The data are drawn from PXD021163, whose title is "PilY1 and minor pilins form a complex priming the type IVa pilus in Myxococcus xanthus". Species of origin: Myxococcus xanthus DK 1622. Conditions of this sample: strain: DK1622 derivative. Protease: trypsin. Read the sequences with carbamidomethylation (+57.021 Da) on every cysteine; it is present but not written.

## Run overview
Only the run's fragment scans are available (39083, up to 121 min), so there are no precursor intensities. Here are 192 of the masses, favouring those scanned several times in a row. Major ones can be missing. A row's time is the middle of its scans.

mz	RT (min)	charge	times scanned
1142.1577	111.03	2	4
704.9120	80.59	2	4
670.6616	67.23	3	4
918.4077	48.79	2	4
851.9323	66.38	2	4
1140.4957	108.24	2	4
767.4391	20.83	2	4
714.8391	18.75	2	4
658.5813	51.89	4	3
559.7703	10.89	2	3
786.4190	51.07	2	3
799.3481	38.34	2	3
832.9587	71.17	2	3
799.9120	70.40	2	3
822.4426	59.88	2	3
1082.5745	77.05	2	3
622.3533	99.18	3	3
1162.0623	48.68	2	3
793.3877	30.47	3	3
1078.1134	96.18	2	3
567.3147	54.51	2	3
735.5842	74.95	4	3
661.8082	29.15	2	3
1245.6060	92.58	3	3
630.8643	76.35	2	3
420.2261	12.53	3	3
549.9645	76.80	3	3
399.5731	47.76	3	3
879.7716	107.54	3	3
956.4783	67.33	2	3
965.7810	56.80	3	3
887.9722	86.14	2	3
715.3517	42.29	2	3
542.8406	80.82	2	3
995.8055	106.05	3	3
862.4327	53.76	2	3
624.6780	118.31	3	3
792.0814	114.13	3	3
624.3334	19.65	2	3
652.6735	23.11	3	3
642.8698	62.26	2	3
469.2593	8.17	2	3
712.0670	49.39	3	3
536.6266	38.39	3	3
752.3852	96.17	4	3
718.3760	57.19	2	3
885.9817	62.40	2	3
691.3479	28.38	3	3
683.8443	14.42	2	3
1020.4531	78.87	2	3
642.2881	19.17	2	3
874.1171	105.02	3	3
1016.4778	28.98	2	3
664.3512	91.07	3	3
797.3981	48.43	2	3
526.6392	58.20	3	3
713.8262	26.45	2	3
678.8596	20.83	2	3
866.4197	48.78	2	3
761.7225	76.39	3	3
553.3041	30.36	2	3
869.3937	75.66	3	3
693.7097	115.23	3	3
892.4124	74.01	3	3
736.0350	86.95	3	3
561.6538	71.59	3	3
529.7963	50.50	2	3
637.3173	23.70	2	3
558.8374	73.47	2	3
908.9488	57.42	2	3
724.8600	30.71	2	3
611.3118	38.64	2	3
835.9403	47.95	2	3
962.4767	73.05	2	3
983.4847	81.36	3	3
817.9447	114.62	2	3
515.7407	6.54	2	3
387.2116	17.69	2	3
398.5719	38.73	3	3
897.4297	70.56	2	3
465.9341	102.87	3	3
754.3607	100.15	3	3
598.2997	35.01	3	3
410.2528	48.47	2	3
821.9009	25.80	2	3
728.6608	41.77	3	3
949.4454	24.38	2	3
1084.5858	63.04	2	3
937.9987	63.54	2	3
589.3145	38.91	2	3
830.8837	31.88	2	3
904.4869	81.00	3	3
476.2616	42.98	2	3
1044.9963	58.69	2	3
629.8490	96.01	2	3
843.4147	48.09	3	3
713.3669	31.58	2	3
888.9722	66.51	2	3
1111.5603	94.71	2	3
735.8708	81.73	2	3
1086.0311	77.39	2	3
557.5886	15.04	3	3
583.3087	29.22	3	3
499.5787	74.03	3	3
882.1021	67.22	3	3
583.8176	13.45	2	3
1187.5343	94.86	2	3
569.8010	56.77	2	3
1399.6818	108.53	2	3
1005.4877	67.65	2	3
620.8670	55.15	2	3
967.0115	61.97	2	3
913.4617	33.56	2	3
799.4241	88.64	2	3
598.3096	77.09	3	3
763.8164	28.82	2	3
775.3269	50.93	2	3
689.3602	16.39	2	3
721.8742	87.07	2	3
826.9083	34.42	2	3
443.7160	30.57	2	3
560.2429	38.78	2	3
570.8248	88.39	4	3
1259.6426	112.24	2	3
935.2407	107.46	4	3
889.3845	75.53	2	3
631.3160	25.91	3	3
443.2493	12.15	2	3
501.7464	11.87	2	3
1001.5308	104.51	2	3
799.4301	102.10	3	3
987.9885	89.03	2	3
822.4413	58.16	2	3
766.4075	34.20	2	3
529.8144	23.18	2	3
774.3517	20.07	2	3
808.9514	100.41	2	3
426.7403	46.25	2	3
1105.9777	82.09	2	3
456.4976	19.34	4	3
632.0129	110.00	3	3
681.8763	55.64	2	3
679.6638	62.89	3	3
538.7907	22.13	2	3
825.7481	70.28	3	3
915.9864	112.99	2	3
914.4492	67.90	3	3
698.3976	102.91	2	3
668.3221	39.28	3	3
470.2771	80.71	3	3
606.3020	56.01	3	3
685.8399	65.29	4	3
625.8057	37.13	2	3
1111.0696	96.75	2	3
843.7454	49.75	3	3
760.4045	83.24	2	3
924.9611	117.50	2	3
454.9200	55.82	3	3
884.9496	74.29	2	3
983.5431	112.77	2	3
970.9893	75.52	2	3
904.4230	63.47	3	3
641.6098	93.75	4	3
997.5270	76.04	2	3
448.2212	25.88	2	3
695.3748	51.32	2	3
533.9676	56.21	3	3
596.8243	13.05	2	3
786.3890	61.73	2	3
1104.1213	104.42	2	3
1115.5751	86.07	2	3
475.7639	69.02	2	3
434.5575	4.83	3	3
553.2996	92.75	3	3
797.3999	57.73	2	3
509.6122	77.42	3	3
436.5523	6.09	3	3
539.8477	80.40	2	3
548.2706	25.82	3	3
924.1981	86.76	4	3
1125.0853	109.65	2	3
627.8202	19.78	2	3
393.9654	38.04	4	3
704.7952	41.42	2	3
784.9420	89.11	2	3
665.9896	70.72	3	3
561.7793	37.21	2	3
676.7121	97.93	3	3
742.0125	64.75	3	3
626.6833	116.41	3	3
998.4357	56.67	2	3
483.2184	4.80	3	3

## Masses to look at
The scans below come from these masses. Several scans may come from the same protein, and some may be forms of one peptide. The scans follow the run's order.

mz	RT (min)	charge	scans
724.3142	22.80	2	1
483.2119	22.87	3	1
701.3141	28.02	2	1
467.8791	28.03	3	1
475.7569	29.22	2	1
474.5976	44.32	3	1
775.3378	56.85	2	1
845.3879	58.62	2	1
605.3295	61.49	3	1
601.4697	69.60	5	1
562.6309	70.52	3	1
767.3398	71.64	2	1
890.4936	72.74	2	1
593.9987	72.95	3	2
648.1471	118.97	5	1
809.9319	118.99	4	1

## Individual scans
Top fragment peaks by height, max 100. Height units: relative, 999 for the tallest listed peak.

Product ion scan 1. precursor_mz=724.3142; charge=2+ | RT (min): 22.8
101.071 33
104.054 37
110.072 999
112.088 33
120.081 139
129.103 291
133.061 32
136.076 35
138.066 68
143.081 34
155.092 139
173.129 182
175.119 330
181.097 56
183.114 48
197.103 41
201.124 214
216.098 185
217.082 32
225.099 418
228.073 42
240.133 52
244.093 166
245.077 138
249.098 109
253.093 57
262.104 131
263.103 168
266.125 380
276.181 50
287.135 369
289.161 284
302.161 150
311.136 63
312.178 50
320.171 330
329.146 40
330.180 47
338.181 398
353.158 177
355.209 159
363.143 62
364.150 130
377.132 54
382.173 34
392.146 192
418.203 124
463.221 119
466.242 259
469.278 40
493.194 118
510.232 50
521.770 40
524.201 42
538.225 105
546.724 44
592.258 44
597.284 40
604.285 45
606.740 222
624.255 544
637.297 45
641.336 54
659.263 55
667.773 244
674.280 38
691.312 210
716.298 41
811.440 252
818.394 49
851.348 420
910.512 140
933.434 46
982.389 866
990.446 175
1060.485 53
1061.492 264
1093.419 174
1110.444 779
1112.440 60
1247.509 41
Annotated peaks: immonium Q at 101.071; immonium M at 104.054; immonium H at 110.072; immonium R-17 at 112.088; a2 at 173.129; y1 at 175.119; b2-18 at 183.114; int(SH-28) at 197.103; b2 at 201.124; int(EN-28) at 216.098; int(SH) at 225.099; int(EN) at 244.093; int(HQ) at 266.125; y2 at 289.161; b3-18 at 320.171; b3 at 338.181; int(SHQ) at 353.158; y3 at 418.203; b4 at 466.242; y8-18^2+ at 546.724; b5 at 597.284; y4 at 604.285; y9^2+ at 624.255; y10-17^2+ at 659.263; y10^2+ at 667.773; y5 at 691.312; y6 at 851.348; y7 at 982.389; y8-17 at 1093.419; y8 at 1110.444; y9 at 1247.509
Interpretation: ISHQMCSWENR
Probability: 0.99
Alternatives: none close
Source protein: Tryptophan halogenase (MXAN_1285, Q1DCT1)

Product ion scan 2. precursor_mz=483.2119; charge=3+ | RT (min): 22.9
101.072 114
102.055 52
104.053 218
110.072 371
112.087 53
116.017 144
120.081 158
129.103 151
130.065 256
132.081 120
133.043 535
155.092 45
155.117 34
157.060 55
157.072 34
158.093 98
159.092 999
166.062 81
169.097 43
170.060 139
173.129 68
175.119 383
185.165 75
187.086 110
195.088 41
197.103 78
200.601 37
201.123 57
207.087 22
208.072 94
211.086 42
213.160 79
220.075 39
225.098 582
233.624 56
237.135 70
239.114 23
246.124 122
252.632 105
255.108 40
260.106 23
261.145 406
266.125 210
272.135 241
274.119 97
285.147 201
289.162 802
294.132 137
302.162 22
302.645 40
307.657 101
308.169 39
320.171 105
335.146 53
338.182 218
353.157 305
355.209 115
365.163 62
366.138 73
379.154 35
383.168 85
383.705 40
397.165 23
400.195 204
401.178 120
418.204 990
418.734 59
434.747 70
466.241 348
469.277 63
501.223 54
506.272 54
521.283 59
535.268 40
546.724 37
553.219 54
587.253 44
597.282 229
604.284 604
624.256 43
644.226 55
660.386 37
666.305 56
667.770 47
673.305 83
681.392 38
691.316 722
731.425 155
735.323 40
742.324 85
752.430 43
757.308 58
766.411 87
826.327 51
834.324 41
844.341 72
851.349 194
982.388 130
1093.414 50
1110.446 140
Same neutral mass as scan 1, in a different charge state and at about the same time. Recurring here: scan 1's y3, y4, y5, y6, y7, y8, y9^2+ and y10^2+.
Annotated peaks: immonium Q at 101.072; immonium E at 102.055; immonium M at 104.053; immonium H at 110.072; immonium R-17 at 112.087; immonium C(cam) at 133.043; y1-17 at 158.093; immonium W at 159.092; a2 at 173.129; y1 at 175.119; int(SH-28) at 197.103; y3-18^2+ at 200.601; b2 at 201.123; int(SH-18) at 207.087; int(SH) at 225.098; b4^2+ at 233.624; int(SW-28) at 246.124; int(QM) at 260.106; int(HQ) at 266.125; y2-17 at 272.135; int(SW) at 274.119; y2 at 289.162; y4-17^2+ at 294.132; y4^2+ at 302.645; b3-18 at 320.171; int(SHQ-18) at 335.146; b3 at 338.182; int(SHQ) at 353.157; int(HQM) at 397.165; y3-18 at 400.195; y3-17 at 401.178; y3 at 418.204; b4 at 466.241; y8-18^2+ at 546.724; y4-17 at 587.253; b5 at 597.282; y4 at 604.284; y9^2+ at 624.256; y10^2+ at 667.770; y5-18 at 673.305; y5 at 691.316; b6 at 757.308; b7-18 at 826.327; y6-17 at 834.324; b7 at 844.341; y6 at 851.349; y7 at 982.388; y8-17 at 1093.414; y8 at 1110.446
Interpretation: ISHQMCSWENR
Probability: 0.99
Alternatives: none close
Source protein: Tryptophan halogenase (MXAN_1285, Q1DCT1)

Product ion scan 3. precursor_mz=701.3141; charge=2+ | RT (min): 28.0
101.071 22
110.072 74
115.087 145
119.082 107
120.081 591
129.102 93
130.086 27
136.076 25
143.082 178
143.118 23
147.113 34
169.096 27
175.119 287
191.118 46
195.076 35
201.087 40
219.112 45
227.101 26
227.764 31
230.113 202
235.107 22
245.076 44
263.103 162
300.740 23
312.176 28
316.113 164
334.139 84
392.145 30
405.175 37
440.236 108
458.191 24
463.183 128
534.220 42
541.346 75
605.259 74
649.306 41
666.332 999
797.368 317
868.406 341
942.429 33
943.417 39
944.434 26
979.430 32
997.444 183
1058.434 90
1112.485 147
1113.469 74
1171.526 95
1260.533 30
Annotated peaks: immonium Q at 101.071; immonium H at 110.072; a2 at 115.087; immonium F at 120.081; b2 at 143.082; y1 at 175.119; int(AF-28) at 191.118; int(EA) at 201.087; int(AF) at 219.112; int(PE) at 227.101; int(FD-28) at 235.107; int(DE) at 245.076; int(FD) at 263.103; y2 at 312.176; int(DEA) at 316.113; int(AFD) at 334.139; int(FDE) at 392.145; b4 at 405.175; y3 at 440.236; int(AFDE) at 463.183; b5 at 534.220; b6 at 605.259; y5-17 at 649.306; y5 at 666.332; y6 at 797.368; y7 at 868.406; y8-18 at 979.430; y8 at 997.444; y9 at 1112.485
Interpretation: AAFDEAMPEQHR
Probability: 0.99
Alternatives: none close
Source protein: Tryptophan halogenase (MXAN_1285, Q1DCT1)

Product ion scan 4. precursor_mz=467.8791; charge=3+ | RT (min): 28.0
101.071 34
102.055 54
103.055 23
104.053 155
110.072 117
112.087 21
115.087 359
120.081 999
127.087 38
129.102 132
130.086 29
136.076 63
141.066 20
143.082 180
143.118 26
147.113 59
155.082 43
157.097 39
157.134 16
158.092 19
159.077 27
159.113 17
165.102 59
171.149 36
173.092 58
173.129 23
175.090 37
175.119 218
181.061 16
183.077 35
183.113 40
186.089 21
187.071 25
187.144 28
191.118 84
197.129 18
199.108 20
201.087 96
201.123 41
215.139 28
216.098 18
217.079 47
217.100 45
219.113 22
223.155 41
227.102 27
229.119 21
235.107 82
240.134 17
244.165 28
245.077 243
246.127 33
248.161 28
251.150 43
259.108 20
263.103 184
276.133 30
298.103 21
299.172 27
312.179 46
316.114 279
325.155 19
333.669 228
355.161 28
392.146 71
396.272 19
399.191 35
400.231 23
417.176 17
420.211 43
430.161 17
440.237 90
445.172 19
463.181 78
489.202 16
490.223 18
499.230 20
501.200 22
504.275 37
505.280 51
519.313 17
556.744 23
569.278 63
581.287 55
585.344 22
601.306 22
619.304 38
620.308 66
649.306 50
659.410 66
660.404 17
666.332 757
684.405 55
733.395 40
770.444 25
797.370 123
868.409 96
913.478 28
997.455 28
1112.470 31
Same neutral mass as scan 3, at another charge and at about the same time. Shared peaks include scan 3's y1, y2, y3, y5, y6, y7, y8 and y9.
Annotated peaks: immonium Q at 101.071; immonium E at 102.055; immonium M at 104.053; immonium H at 110.072; immonium R-17 at 112.087; a2 at 115.087; immonium F at 120.081; b2 at 143.082; y1-17 at 158.092; int(EA-28) at 173.092; y1 at 175.119; int(EA-18) at 183.077; int(AF-28) at 191.118; int(PE-28) at 199.108; int(EA) at 201.087; int(AF) at 219.113; int(PE) at 227.102; int(FD-28) at 235.107; int(DE) at 245.077; int(FD) at 263.103; int(DEA-18) at 298.103; y2 at 312.179; int(DEA) at 316.114; y5-17^2+ at 325.155; y5^2+ at 333.669; int(PEQ) at 355.161; int(FDE) at 392.146; y6^2+ at 399.191; y3 at 440.237; int(AFDE) at 463.181; y8-18^2+ at 490.223; y8^2+ at 499.230; y9^2+ at 556.744; y4 at 569.278; y5-17 at 649.306; y5 at 666.332; y6 at 797.370; y7 at 868.409; y8 at 997.455; y9 at 1112.470
Interpretation: AAFDEAMPEQHR
Probability: 0.99
Alternatives: none close
Source protein: Tryptophan halogenase (MXAN_1285, Q1DCT1)

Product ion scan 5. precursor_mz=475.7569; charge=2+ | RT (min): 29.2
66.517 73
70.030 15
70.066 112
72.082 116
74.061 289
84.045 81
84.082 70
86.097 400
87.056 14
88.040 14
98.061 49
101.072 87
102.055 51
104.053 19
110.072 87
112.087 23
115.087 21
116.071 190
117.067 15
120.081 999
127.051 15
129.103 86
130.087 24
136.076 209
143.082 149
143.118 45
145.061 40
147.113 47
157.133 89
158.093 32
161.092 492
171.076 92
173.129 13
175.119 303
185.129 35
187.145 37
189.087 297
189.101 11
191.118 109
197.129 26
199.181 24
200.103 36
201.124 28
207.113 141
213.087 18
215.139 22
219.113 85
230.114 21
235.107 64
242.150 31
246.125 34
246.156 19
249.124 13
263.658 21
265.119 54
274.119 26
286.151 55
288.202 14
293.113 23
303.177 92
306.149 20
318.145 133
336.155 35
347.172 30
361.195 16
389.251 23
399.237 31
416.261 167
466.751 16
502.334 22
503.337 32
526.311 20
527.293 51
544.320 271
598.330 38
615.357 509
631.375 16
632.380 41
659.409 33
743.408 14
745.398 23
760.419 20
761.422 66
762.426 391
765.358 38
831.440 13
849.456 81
Annotated peaks: a1 at 74.061; immonium Q-17 at 84.045; immonium L/I at 86.097; immonium Q at 101.072; immonium R-17 at 112.087; immonium F at 120.081; y1-17 at 158.093; a2 at 161.092; b2-18 at 171.076; y1 at 175.119; b2 at 189.087; int(FA-28) at 191.118; int(AQ) at 200.103; int(SF-28) at 207.113; int(FA) at 219.113; int(SF) at 235.107; int(QL) at 242.150; y2-17 at 286.151; y2 at 303.177; b3-18 at 318.145; b3 at 336.155; int(FAQ) at 347.172; y3-17 at 399.237; y3 at 416.261; p-18^2+ at 466.751; y4-18 at 526.311; y4-17 at 527.293; y4 at 544.320; y5-17 at 598.330; y5 at 615.357; y6-17 at 745.398; y6 at 762.426; y7-18 at 831.440; y7 at 849.456
Interpretation: TSFAQLQR
Probability: 0.99
Alternatives: none close
Source protein: Tryptophan halogenase (MXAN_1285, Q1DCT1)

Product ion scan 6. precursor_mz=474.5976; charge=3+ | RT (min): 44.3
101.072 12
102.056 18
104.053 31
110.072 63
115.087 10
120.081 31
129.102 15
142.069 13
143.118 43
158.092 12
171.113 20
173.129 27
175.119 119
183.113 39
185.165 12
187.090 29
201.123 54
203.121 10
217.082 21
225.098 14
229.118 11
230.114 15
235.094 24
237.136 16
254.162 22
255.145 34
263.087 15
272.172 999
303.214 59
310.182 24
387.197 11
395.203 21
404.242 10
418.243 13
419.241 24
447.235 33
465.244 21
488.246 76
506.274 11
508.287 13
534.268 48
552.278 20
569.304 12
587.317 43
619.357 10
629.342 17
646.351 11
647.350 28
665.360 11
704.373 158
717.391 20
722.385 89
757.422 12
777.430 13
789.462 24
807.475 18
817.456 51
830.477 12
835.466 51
Annotated peaks: a1 at 102.056; immonium H at 110.072; int(LG-28) at 143.118; y1-17 at 158.092; int(LG) at 171.113; y1 at 175.119; a2 at 201.123; int(TD) at 217.082; int(HS) at 225.098; b2 at 229.118; int(VH) at 237.136; y2-18 at 254.162; y2-17 at 255.145; y2 at 272.172; y3 at 387.197; int(HSLG) at 395.203; b8^2+ at 418.243; b4-18 at 447.235; b4 at 465.244; y4 at 488.246; b5-18 at 534.268; b5 at 552.278; y5-18 at 569.304; y5 at 587.317; b6-18 at 647.350; b6 at 665.360; b7-18 at 704.373; b7 at 722.385; y7 at 757.422; a8 at 807.475; b8-18 at 817.456; b8 at 835.466
Interpretation: EVVHSLGLVTDPR
Probability: 0.99
Alternatives: none close
Source protein: Tryptophan halogenase (MXAN_1285, Q1DCT1)

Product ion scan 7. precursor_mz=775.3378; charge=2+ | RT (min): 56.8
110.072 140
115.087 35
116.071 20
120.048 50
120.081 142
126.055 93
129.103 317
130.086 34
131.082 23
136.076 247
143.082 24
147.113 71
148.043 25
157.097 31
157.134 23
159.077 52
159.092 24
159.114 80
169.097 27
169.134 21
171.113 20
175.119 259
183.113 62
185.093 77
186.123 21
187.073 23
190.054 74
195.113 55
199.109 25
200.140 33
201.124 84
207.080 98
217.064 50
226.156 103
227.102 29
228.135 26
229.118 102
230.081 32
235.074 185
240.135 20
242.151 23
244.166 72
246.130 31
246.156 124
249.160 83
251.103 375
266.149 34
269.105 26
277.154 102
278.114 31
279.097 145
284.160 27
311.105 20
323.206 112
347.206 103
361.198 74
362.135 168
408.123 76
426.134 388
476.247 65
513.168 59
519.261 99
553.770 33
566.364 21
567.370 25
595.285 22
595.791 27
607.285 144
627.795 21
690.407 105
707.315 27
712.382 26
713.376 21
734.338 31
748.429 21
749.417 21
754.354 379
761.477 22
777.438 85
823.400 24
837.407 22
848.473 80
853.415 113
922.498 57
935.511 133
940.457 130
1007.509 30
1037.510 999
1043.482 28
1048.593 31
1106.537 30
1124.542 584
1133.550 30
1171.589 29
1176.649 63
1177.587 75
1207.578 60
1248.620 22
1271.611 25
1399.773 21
Annotated peaks: immonium F at 120.081; immonium Y at 136.076; int(SP-28) at 157.097; y1 at 175.119; int(SP) at 185.093; int(M[+15.9949]S-28) at 207.080; int(M[+15.9949]S-18) at 217.064; int(M[+15.9949]S) at 235.074; y2 at 246.156; a2 at 251.103; int(PSV-18) at 266.149; b2 at 279.097; int(PSV) at 284.160; int(YM[+15.9949]) at 311.105; y3 at 347.206; b3-64 at 362.135; b3-18 at 408.123; b3 at 426.134; y4 at 476.247; b4 at 513.168; y9^2+ at 519.261; y10-18^2+ at 553.770; y5 at 607.285; y6 at 754.354; y8 at 940.457; y9 at 1037.510; y10-18 at 1106.537; y10 at 1124.542; y11-64 at 1207.578
Interpretation: DYM[+15.9949]SPSVFMETAR
Probability: 0.99
Alternatives: none close
Source protein: Tryptophan halogenase (MXAN_1285, Q1DCT1)

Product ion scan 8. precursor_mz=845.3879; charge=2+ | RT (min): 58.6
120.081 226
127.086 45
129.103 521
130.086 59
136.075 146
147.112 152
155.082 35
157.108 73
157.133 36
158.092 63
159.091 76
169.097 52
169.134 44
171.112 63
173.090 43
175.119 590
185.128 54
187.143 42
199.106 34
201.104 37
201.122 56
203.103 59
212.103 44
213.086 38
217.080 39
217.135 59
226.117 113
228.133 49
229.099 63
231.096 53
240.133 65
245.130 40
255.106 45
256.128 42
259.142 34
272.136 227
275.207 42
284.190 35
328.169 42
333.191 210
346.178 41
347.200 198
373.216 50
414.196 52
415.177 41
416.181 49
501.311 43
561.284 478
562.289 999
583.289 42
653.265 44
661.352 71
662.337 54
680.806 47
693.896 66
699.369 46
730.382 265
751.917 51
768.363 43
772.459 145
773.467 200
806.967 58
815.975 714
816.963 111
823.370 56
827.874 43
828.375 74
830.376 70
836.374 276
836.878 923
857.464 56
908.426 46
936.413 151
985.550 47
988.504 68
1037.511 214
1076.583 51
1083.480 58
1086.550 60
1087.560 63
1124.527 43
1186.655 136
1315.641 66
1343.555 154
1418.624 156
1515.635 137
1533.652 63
Relative to scan 7, the neutral mass is about 140.10 Da heavier. Shared peaks include scan 7's y1, y3, y9 and y10. Shifted by that mass: scan 7's b4 to 653.265 (b5 here).
Annotated peaks: immonium F at 120.081; immonium Y at 136.075; y1-18 at 157.108; y1-17 at 158.092; y1 at 175.119; b2-17 at 255.106; b2 at 272.136; y3 at 347.200; b5 at 653.265; p-18^2+ at 836.374; p-17^2+ at 836.878; b8 at 936.413; y9 at 1037.511; b9 at 1083.480; y10 at 1124.527; b11 at 1343.555; y12 at 1418.624; b13 at 1515.635; y13 at 1533.652
Interpretation: RDYMSPSVFMETAR
Probability: 0.99
Alternatives: none close
Source protein: Tryptophan halogenase (MXAN_1285, Q1DCT1)

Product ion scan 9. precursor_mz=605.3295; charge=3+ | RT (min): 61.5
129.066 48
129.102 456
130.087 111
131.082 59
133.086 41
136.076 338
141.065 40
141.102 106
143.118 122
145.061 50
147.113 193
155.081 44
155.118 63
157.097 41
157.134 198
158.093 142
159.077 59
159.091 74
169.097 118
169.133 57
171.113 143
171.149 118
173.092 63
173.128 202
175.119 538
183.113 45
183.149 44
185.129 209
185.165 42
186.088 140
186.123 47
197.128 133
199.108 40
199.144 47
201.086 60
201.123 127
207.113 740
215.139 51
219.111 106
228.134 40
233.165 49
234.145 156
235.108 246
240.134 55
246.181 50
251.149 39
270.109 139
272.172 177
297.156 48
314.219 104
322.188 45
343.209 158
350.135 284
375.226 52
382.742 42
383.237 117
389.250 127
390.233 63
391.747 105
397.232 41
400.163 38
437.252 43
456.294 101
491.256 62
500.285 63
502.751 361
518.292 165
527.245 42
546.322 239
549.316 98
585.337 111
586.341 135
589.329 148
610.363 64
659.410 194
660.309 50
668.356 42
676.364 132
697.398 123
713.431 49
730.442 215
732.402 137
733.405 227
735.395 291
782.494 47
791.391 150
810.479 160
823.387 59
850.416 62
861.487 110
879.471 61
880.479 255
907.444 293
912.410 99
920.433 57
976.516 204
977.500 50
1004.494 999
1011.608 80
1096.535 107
Annotated peaks: y1-17 at 158.093; immonium W at 159.091; b2-17 at 169.097; y1 at 175.119; b2 at 186.123; int(PGD) at 270.109; int(PAQ) at 297.156; b3 at 314.219; y2 at 322.188; b8-17^2+ at 397.232; y8^2+ at 502.751; y4 at 549.316; b6 at 610.363; b7 at 697.398; y5 at 735.395; b8 at 810.479; y6 at 850.416; y7 at 907.444; y8 at 1004.494
Interpretation: KGKPAQSLPGDWNIFR
Probability: 0.99
Alternatives: none close
Source protein: Tryptophan halogenase (MXAN_1285, Q1DCT1)
Probable co-eluting peptide: LFHFDYAEDSAETIR, 3+, precursor 605.28. Ions: y3 at 389.250; y4 at 518.292; y5 at 589.329; b5 at 660.309; y6 at 676.364; y7 at 791.391; y8 at 920.433

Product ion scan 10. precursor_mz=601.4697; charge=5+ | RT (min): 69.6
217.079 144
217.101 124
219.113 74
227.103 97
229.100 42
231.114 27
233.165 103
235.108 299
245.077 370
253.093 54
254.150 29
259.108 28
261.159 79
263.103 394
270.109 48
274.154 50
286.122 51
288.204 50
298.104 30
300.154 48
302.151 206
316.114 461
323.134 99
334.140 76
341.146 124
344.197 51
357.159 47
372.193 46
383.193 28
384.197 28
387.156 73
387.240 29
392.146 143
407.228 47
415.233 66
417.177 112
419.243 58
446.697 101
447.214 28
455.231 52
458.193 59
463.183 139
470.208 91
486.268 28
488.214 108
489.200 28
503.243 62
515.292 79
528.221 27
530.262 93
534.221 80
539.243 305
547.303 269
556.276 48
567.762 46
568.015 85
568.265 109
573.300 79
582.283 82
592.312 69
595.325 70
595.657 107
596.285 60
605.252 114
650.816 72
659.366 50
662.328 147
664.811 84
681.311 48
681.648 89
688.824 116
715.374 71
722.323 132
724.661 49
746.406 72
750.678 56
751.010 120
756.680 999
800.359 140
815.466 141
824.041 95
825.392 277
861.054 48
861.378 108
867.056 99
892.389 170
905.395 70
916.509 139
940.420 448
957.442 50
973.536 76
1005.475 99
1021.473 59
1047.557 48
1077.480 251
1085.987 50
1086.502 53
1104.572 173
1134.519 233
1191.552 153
Annotated peaks: y4^2+ at 274.154; y2 at 288.204; int(DEA-18) at 298.104; int(DEA) at 316.114; int(AFD) at 334.140; int(FDE) at 392.146; y3 at 419.243; int(AFDE) at 463.183; b5 at 534.221; y8^2+ at 539.243; y4 at 547.303; b6 at 605.252; y5 at 662.328; y15^3+ at 681.311; y15^3+ M+1 at 681.648; y10^2+ at 688.824; y17^3+ at 756.680; y18^3+ at 800.359; y19^3+ at 824.041; y6 at 825.392; y20^3+ at 867.056; y21^3+ at 905.395; y7 at 940.420; y14^2+ at 957.442; y15^2+ at 1021.473; y8 at 1077.480; y16^2+ at 1085.987; y17^2+ at 1134.519
Interpretation: AAFDEAMPEQHREDLWHDYDQMLR
Probability: 0.99
Alternatives: none close
Source protein: Tryptophan halogenase (MXAN_1285, Q1DCT1)

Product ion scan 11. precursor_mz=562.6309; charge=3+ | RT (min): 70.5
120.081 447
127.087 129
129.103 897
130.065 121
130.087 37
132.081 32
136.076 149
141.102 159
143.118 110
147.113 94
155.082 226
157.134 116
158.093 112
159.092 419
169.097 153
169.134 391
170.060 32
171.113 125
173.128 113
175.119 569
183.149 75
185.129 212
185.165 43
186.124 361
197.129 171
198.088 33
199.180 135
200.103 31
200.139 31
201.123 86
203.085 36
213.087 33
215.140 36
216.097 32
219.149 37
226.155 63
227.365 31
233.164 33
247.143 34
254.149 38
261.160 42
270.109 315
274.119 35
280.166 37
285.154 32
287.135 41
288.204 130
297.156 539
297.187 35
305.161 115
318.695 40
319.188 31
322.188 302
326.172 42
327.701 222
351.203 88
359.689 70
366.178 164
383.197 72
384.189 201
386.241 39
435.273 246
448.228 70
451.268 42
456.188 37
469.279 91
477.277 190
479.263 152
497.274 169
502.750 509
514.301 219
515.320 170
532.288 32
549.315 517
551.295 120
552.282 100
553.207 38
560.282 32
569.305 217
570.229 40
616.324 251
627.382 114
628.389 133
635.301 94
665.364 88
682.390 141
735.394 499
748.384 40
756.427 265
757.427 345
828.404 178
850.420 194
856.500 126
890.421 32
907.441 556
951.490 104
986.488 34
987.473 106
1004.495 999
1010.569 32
Against scan 9, the neutral mass is about 128.10 Da lighter. The peaks in common include scan 9's y1, y2, y4, y5, y6, y7, y8 and y8^2+. Moved by the same mass: scan 9's b3 to 186.124 (b2 here), b7 to 569.305 (b6 here), b8 to 682.390 (b7 here).
Annotated peaks: immonium F at 120.081; int(PG-28) at 127.087; int(PG) at 155.082; y1-17 at 158.093; immonium W at 159.092; b2-17 at 169.097; int(SL-28) at 173.128; y1 at 175.119; b2 at 186.124; int(QS-18) at 198.088; int(AQ) at 200.103; int(SL) at 201.123; int(QS) at 216.097; int(KP) at 226.155; int(IF-28) at 233.164; int(IF) at 261.160; int(PGD) at 270.109; b6^2+ at 285.154; int(AQS) at 287.135; int(PAQ) at 297.156; y2-17 at 305.161; y2 at 322.188; y5-17^2+ at 359.689; int(PAQS) at 384.189; y3 at 435.273; int(PGDW) at 456.188; int(PAQSL) at 497.274; y8^2+ at 502.750; y4-17 at 532.288; y4 at 549.315; b6-18 at 551.295; b6-17 at 552.282; b11-18^2+ at 560.282; b6 at 569.305; int(PGDWN) at 570.229; b7-17 at 665.364; b7 at 682.390; y5 at 735.394; y6 at 850.420; y7-17 at 890.421; y7 at 907.441; b10 at 951.490; y8-18 at 986.488; y8-17 at 987.473; y8 at 1004.495
Interpretation: GKPAQSLPGDWNIFR
Probability: 0.99
Alternatives: none close
Source protein: Tryptophan halogenase (MXAN_1285, Q1DCT1)

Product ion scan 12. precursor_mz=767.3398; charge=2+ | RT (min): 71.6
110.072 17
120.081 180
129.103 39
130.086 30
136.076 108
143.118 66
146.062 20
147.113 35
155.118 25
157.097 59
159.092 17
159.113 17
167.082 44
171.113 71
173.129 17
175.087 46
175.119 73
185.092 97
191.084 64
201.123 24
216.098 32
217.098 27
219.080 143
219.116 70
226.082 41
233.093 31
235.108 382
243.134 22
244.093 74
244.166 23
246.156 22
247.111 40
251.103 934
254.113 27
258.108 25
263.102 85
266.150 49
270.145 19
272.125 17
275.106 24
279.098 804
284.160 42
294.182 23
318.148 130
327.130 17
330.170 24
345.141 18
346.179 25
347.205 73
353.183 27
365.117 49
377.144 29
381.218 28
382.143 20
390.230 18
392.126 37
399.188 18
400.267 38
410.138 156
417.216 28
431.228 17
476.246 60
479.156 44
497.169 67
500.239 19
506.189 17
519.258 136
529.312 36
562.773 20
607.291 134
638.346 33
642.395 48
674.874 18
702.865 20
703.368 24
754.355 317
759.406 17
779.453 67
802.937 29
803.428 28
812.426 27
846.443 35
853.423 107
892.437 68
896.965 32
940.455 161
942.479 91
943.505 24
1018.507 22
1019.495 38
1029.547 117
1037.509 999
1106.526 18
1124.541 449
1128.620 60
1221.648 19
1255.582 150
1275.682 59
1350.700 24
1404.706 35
Against scan 7, this peptide measures about 16.00 Da lighter. Shared peaks include that scan's y3, y4, y5, y6, y8, y9, y9^2+ and y10. Moved by the same mass: that scan's b3 to 410.138, b4 to 497.169.
Annotated peaks: immonium F at 120.081; immonium Y at 136.076; int(SP-28) at 157.097; int(SP-18) at 167.082; y1 at 175.119; int(SP) at 185.092; int(MS-28) at 191.084; int(MS) at 219.080; y2 at 246.156; a2 at 251.103; int(SPS-18) at 254.113; int(PSV-18) at 266.150; int(SPS) at 272.125; b2 at 279.098; int(PSV) at 284.160; y3 at 347.205; a3 at 382.143; b3-18 at 392.126; b3 at 410.138; int(PSVF) at 431.228; y4 at 476.246; b4-18 at 479.156; b4 at 497.169; y9^2+ at 519.258; y10^2+ at 562.773; y5 at 607.291; y6 at 754.355; y7 at 853.423; y8 at 940.455; y9-18 at 1019.495; y9 at 1037.509; y10-18 at 1106.526; y10 at 1124.541; y11 at 1255.582
Interpretation: DYMSPSVFMETAR
Probability: 0.99
Alternatives: none close
Source protein: Tryptophan halogenase (MXAN_1285, Q1DCT1)

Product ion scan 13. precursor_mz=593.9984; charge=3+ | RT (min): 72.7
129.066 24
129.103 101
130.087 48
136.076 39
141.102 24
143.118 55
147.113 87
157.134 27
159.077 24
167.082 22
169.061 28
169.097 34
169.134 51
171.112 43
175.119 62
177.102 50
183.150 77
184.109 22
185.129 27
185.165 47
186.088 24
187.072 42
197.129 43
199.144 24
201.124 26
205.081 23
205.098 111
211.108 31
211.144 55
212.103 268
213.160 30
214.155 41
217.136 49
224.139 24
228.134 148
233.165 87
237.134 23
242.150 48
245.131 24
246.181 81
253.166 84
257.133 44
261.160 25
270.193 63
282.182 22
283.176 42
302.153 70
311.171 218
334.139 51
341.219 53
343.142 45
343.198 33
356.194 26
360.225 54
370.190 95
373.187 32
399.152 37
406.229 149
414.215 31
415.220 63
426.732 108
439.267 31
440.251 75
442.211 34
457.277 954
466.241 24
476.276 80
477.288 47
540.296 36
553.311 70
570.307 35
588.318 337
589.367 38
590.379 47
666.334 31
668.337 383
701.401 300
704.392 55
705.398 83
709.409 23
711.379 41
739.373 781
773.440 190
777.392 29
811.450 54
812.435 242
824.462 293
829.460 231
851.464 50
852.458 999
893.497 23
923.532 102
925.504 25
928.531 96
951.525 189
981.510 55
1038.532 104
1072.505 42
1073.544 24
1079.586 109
Annotated peaks: y1-18 at 129.103; y1-17 at 130.087; int(PA-28) at 141.102; y1 at 147.113; int(AL-28) at 157.134; int(AD-28) at 159.077; int(PA) at 169.097; b3-18^2+ at 175.119; int(PN-28) at 184.109; int(AL) at 185.129; int(LV-28) at 185.165; int(AD) at 187.072; int(PN) at 212.103; int(LV) at 213.160; int(QL-28) at 214.155; int(LM-28) at 217.136; int(VQ) at 228.134; int(QL) at 242.150; int(LM) at 245.131; y2 at 246.181; b2-17 at 253.166; b2 at 270.193; int(PNV) at 311.171; int(LVQ) at 341.219; int(MPN) at 343.142; y3-17 at 343.198; y3 at 360.225; b7^2+ at 370.190; int(PADD) at 399.152; b8^2+ at 426.732; y4-18 at 439.267; y4-17 at 440.251; int(MPNV) at 442.211; y4 at 457.277; b10^2+ at 540.296; b5 at 553.311; y5 at 588.318; b6 at 668.337; y6 at 701.401; a7 at 711.379; b7 at 739.373; y7-17 at 812.435; a8 at 824.462; y7 at 829.460; b8 at 852.458; a9 at 923.532; y8 at 928.531; b9 at 951.525; b10 at 1079.586
Interpretation: LRPADDALVQLMPNVK
Probability: 0.99
Alternatives: none close
Source protein: Tryptophan halogenase (MXAN_1285, Q1DCT1)

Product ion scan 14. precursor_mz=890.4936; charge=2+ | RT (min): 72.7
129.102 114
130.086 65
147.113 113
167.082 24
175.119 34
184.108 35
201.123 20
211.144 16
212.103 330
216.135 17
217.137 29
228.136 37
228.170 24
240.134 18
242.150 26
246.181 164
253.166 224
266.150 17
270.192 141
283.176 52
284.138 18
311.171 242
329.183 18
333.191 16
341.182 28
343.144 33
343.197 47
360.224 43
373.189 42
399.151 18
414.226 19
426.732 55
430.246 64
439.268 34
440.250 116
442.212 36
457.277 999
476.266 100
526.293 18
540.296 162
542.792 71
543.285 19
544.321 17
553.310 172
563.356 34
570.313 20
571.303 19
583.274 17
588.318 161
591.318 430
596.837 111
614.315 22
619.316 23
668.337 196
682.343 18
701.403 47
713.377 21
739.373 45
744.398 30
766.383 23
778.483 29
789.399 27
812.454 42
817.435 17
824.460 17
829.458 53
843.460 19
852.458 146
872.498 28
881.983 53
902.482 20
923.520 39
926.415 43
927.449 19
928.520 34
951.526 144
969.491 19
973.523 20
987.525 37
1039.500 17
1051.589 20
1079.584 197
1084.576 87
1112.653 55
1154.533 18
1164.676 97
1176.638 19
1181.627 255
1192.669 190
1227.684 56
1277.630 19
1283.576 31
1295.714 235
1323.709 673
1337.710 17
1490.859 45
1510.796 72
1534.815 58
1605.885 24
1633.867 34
Same neutral mass as scan 13, in a different charge state and at about the same time. Shared peaks include that scan's y1, y2, y3, y4, y5, y6, y7 and y8.
Annotated peaks: y1-18 at 129.102; y1-17 at 130.086; y1 at 147.113; int(PN-28) at 184.108; int(PN) at 212.103; int(VQ) at 228.136; y2-18 at 228.170; int(QL) at 242.150; y2 at 246.181; b2-17 at 253.166; b2 at 270.192; int(PNV) at 311.171; int(MPN) at 343.144; y3-17 at 343.197; y3 at 360.224; int(QLM) at 373.189; int(PADD) at 399.151; b8^2+ at 426.732; y4-18 at 439.268; y4-17 at 440.250; int(MPNV) at 442.212; y4 at 457.277; b9^2+ at 476.266; b10^2+ at 540.296; b5 at 553.310; int(PADDAL) at 583.274; y5 at 588.318; b11^2+ at 596.837; b6 at 668.337; y6 at 701.403; b7 at 739.373; b15^2+ at 817.435; a8 at 824.460; y7 at 829.458; b8 at 852.458; p-17^2+ at 881.983; y8 at 928.520; b9 at 951.526; a10 at 1051.589; b10 at 1079.584; y10 at 1112.653; a11 at 1164.676; b11 at 1192.669; y11 at 1227.684; a12 at 1295.714; b12 at 1323.709; y14 at 1510.796; b14 at 1534.815; a15 at 1605.885; b15 at 1633.867
Interpretation: LRPADDALVQLMPNVK
Probability: 0.99
Alternatives: none close
Source protein: Tryptophan halogenase (MXAN_1285, Q1DCT1)
Probable co-eluting peptide: GSIGVEAVSKPPIVGVPPGSVAEQAGLR, 3+, precursor 891.16. Ions: y1 at 175.119; y5 at 544.321; b7 at 614.315; y7 at 744.398; y10 at 987.525; y11 at 1084.576; y12 at 1181.627; y14 at 1337.710; b16 at 1490.859

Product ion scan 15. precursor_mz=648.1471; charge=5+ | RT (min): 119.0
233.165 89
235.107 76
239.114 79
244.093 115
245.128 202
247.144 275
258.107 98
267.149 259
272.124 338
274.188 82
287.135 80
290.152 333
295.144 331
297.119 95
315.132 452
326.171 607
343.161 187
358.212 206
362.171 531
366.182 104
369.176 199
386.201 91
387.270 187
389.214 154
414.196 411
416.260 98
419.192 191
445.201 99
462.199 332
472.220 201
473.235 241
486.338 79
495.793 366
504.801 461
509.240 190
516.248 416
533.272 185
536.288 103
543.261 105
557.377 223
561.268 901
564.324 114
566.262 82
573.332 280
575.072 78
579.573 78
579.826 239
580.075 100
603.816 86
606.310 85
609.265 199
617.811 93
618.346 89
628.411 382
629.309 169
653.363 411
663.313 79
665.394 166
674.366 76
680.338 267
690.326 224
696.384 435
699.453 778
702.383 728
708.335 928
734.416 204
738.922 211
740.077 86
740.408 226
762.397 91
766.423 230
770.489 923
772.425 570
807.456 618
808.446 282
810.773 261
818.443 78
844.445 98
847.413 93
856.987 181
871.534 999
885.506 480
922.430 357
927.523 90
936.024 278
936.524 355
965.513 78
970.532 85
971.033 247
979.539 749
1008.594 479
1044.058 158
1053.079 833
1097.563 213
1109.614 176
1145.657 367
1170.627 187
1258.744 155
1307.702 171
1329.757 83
Annotated peaks: int(FS) at 235.107; int(HT) at 239.114; int(GDA) at 244.093; int(FV) at 247.144; int(DAA) at 258.107; int(FF-28) at 267.149; b3 at 272.124; y2 at 274.188; int(AAF) at 290.152; int(FF) at 295.144; int(GDAA) at 315.132; int(DPL) at 326.171; b4 at 343.161; int(PLF) at 358.212; int(FVD) at 362.171; int(AFF) at 366.182; a5 at 386.201; y3 at 387.270; b5 at 414.196; y4 at 486.338; y10-18^2+ at 495.793; y10^2+ at 504.801; int(FFVD) at 509.240; a6 at 533.272; b6-18 at 543.261; y5 at 557.377; b6 at 561.268; y11-18^2+ at 564.324; y11^2+ at 573.332; y6 at 628.411; y19^3+ at 653.363; y13^2+ at 665.394; a7 at 680.338; b7-18 at 690.326; y7 at 699.453; y20^3+ at 702.383; b7 at 708.335; y14^2+ at 738.922; y21^3+ at 740.077; y21^3+ M+1 at 740.408; y8 at 770.489; y22^3+ at 772.425; y15^2+ at 807.456; y23^3+ at 810.773; y16^2+ at 856.987; y9 at 871.534; y17^2+ at 885.506; b9 at 922.430; y18-17^2+ at 927.523; y18^2+ at 936.024; y18^2+ M+1 at 936.524; y27^3+ at 965.513; y19-18^2+ at 970.532; y19-17^2+ at 971.033; y19^2+ at 979.539; y10 at 1008.594; y20-18^2+ at 1044.058; y20^2+ at 1053.079; y21^2+ at 1109.614; y11 at 1145.657; y12 at 1258.744; y13 at 1329.757
Interpretation: VGDAAFFVDPLFSTGVHFALHHTAAAAVLVR
Probability: 0.99
Alternatives: none close
Source protein: Tryptophan halogenase (MXAN_1285, Q1DCT1)

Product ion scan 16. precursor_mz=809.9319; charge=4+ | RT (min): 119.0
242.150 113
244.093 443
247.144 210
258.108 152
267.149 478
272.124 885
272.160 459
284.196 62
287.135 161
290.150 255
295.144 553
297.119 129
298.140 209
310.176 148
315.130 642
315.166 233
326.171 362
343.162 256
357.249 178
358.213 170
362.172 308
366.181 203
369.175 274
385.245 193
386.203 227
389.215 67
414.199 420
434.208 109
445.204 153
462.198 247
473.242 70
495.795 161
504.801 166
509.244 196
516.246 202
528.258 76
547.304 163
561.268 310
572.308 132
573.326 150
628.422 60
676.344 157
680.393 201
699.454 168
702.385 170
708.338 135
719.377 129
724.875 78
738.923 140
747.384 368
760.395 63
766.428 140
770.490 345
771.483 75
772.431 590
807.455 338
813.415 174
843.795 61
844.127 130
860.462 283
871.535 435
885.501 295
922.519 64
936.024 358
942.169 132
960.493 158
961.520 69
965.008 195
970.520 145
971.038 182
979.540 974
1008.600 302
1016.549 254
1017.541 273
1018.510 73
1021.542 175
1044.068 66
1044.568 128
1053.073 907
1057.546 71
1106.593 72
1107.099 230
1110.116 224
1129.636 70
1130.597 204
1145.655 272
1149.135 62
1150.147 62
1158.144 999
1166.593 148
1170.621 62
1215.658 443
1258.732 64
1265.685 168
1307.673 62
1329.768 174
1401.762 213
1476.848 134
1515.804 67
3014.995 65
The same neutral mass as scan 15, in a different charge state and at about the same time. Shared peaks include scan 15's y14^2+, y15^2+, y17^2+, y18^2+, y19^2+, y20^2+, y20^3+ and y22^3+.
Annotated peaks: int(AAV) at 242.150; int(GDA) at 244.093; int(FV) at 247.144; int(DAA) at 258.108; int(FF-28) at 267.149; b3 at 272.124; int(AVL) at 284.196; int(AAF) at 290.150; int(FF) at 295.144; int(GDAA) at 315.130; a4 at 315.166; int(DPL) at 326.171; b4 at 343.162; int(PLF) at 358.213; int(FVD) at 362.172; int(AFF) at 366.181; a5 at 386.203; b5 at 414.199; int(DPLF) at 473.242; y10-18^2+ at 495.795; y10^2+ at 504.801; int(FFVD) at 509.244; b6 at 561.268; y11^2+ at 573.326; y7 at 699.454; y20^3+ at 702.385; b7 at 708.338; y14^2+ at 738.923; y8 at 770.490; y22^3+ at 772.431; y15^2+ at 807.455; y24^3+ at 843.795; y24^3+ M+1 at 844.127; y9 at 871.535; y17^2+ at 885.501; y18^2+ at 936.024; y19^2+ at 979.540; y10 at 1008.600; b30^3+ at 1021.542; y20-18^2+ at 1044.068; y20-17^2+ at 1044.568; y20^2+ at 1053.073; y11 at 1145.655; y22-18^2+ at 1149.135; y22^2+ at 1158.144; y23^2+ at 1215.658; y12 at 1258.732; y13 at 1329.768; y14 at 1476.848
Interpretation: VGDAAFFVDPLFSTGVHFALHHTAAAAVLVR
Probability: 0.99
Alternatives: none close
Source protein: Tryptophan halogenase (MXAN_1285, Q1DCT1)

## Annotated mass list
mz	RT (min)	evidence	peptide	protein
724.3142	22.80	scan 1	ISHQMCSWENR	Tryptophan halogenase (Q1DCT1)
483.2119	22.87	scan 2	ISHQMCSWENR	Tryptophan halogenase (Q1DCT1)
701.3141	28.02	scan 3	AAFDEAMPEQHR	Tryptophan halogenase (Q1DCT1)
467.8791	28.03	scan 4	AAFDEAMPEQHR	Tryptophan halogenase (Q1DCT1)
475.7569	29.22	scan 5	TSFAQLQR	Tryptophan halogenase (Q1DCT1)
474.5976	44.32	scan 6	EVVHSLGLVTDPR	Tryptophan halogenase (Q1DCT1)
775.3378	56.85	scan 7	DYM[+15.9949]SPSVFMETAR	Tryptophan halogenase (Q1DCT1)
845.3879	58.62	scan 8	RDYMSPSVFMETAR	Tryptophan halogenase (Q1DCT1)
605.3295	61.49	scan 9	KGKPAQSLPGDWNIFR	Tryptophan halogenase (Q1DCT1)
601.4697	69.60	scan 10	AAFDEAMPEQHREDLWHDYDQMLR	Tryptophan halogenase (Q1DCT1)
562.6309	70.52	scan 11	GKPAQSLPGDWNIFR	Tryptophan halogenase (Q1DCT1)
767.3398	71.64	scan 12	DYMSPSVFMETAR	Tryptophan halogenase (Q1DCT1)
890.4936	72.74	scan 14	LRPADDALVQLMPNVK	Tryptophan halogenase (Q1DCT1)
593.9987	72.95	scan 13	LRPADDALVQLMPNVK	Tryptophan halogenase (Q1DCT1)
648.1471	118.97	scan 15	VGDAAFFVDPLFSTGVHFALHHTAAAAVLVR	Tryptophan halogenase (Q1DCT1)
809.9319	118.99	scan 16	VGDAAFFVDPLFSTGVHFALHHTAAAAVLVR	Tryptophan halogenase (Q1DCT1)

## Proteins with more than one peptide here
- Scans 1, 2, 3, 4, 5, 6, 7, 8, 9, 10, 11, 12, 13, 14, 15 and 16: 11 peptides of Tryptophan halogenase (MXAN_1285, Q1DCT1). These scans cover residues 216-231, 262-274, 280-293, 321-331, 335-389 and 466-489 of its 604 residues.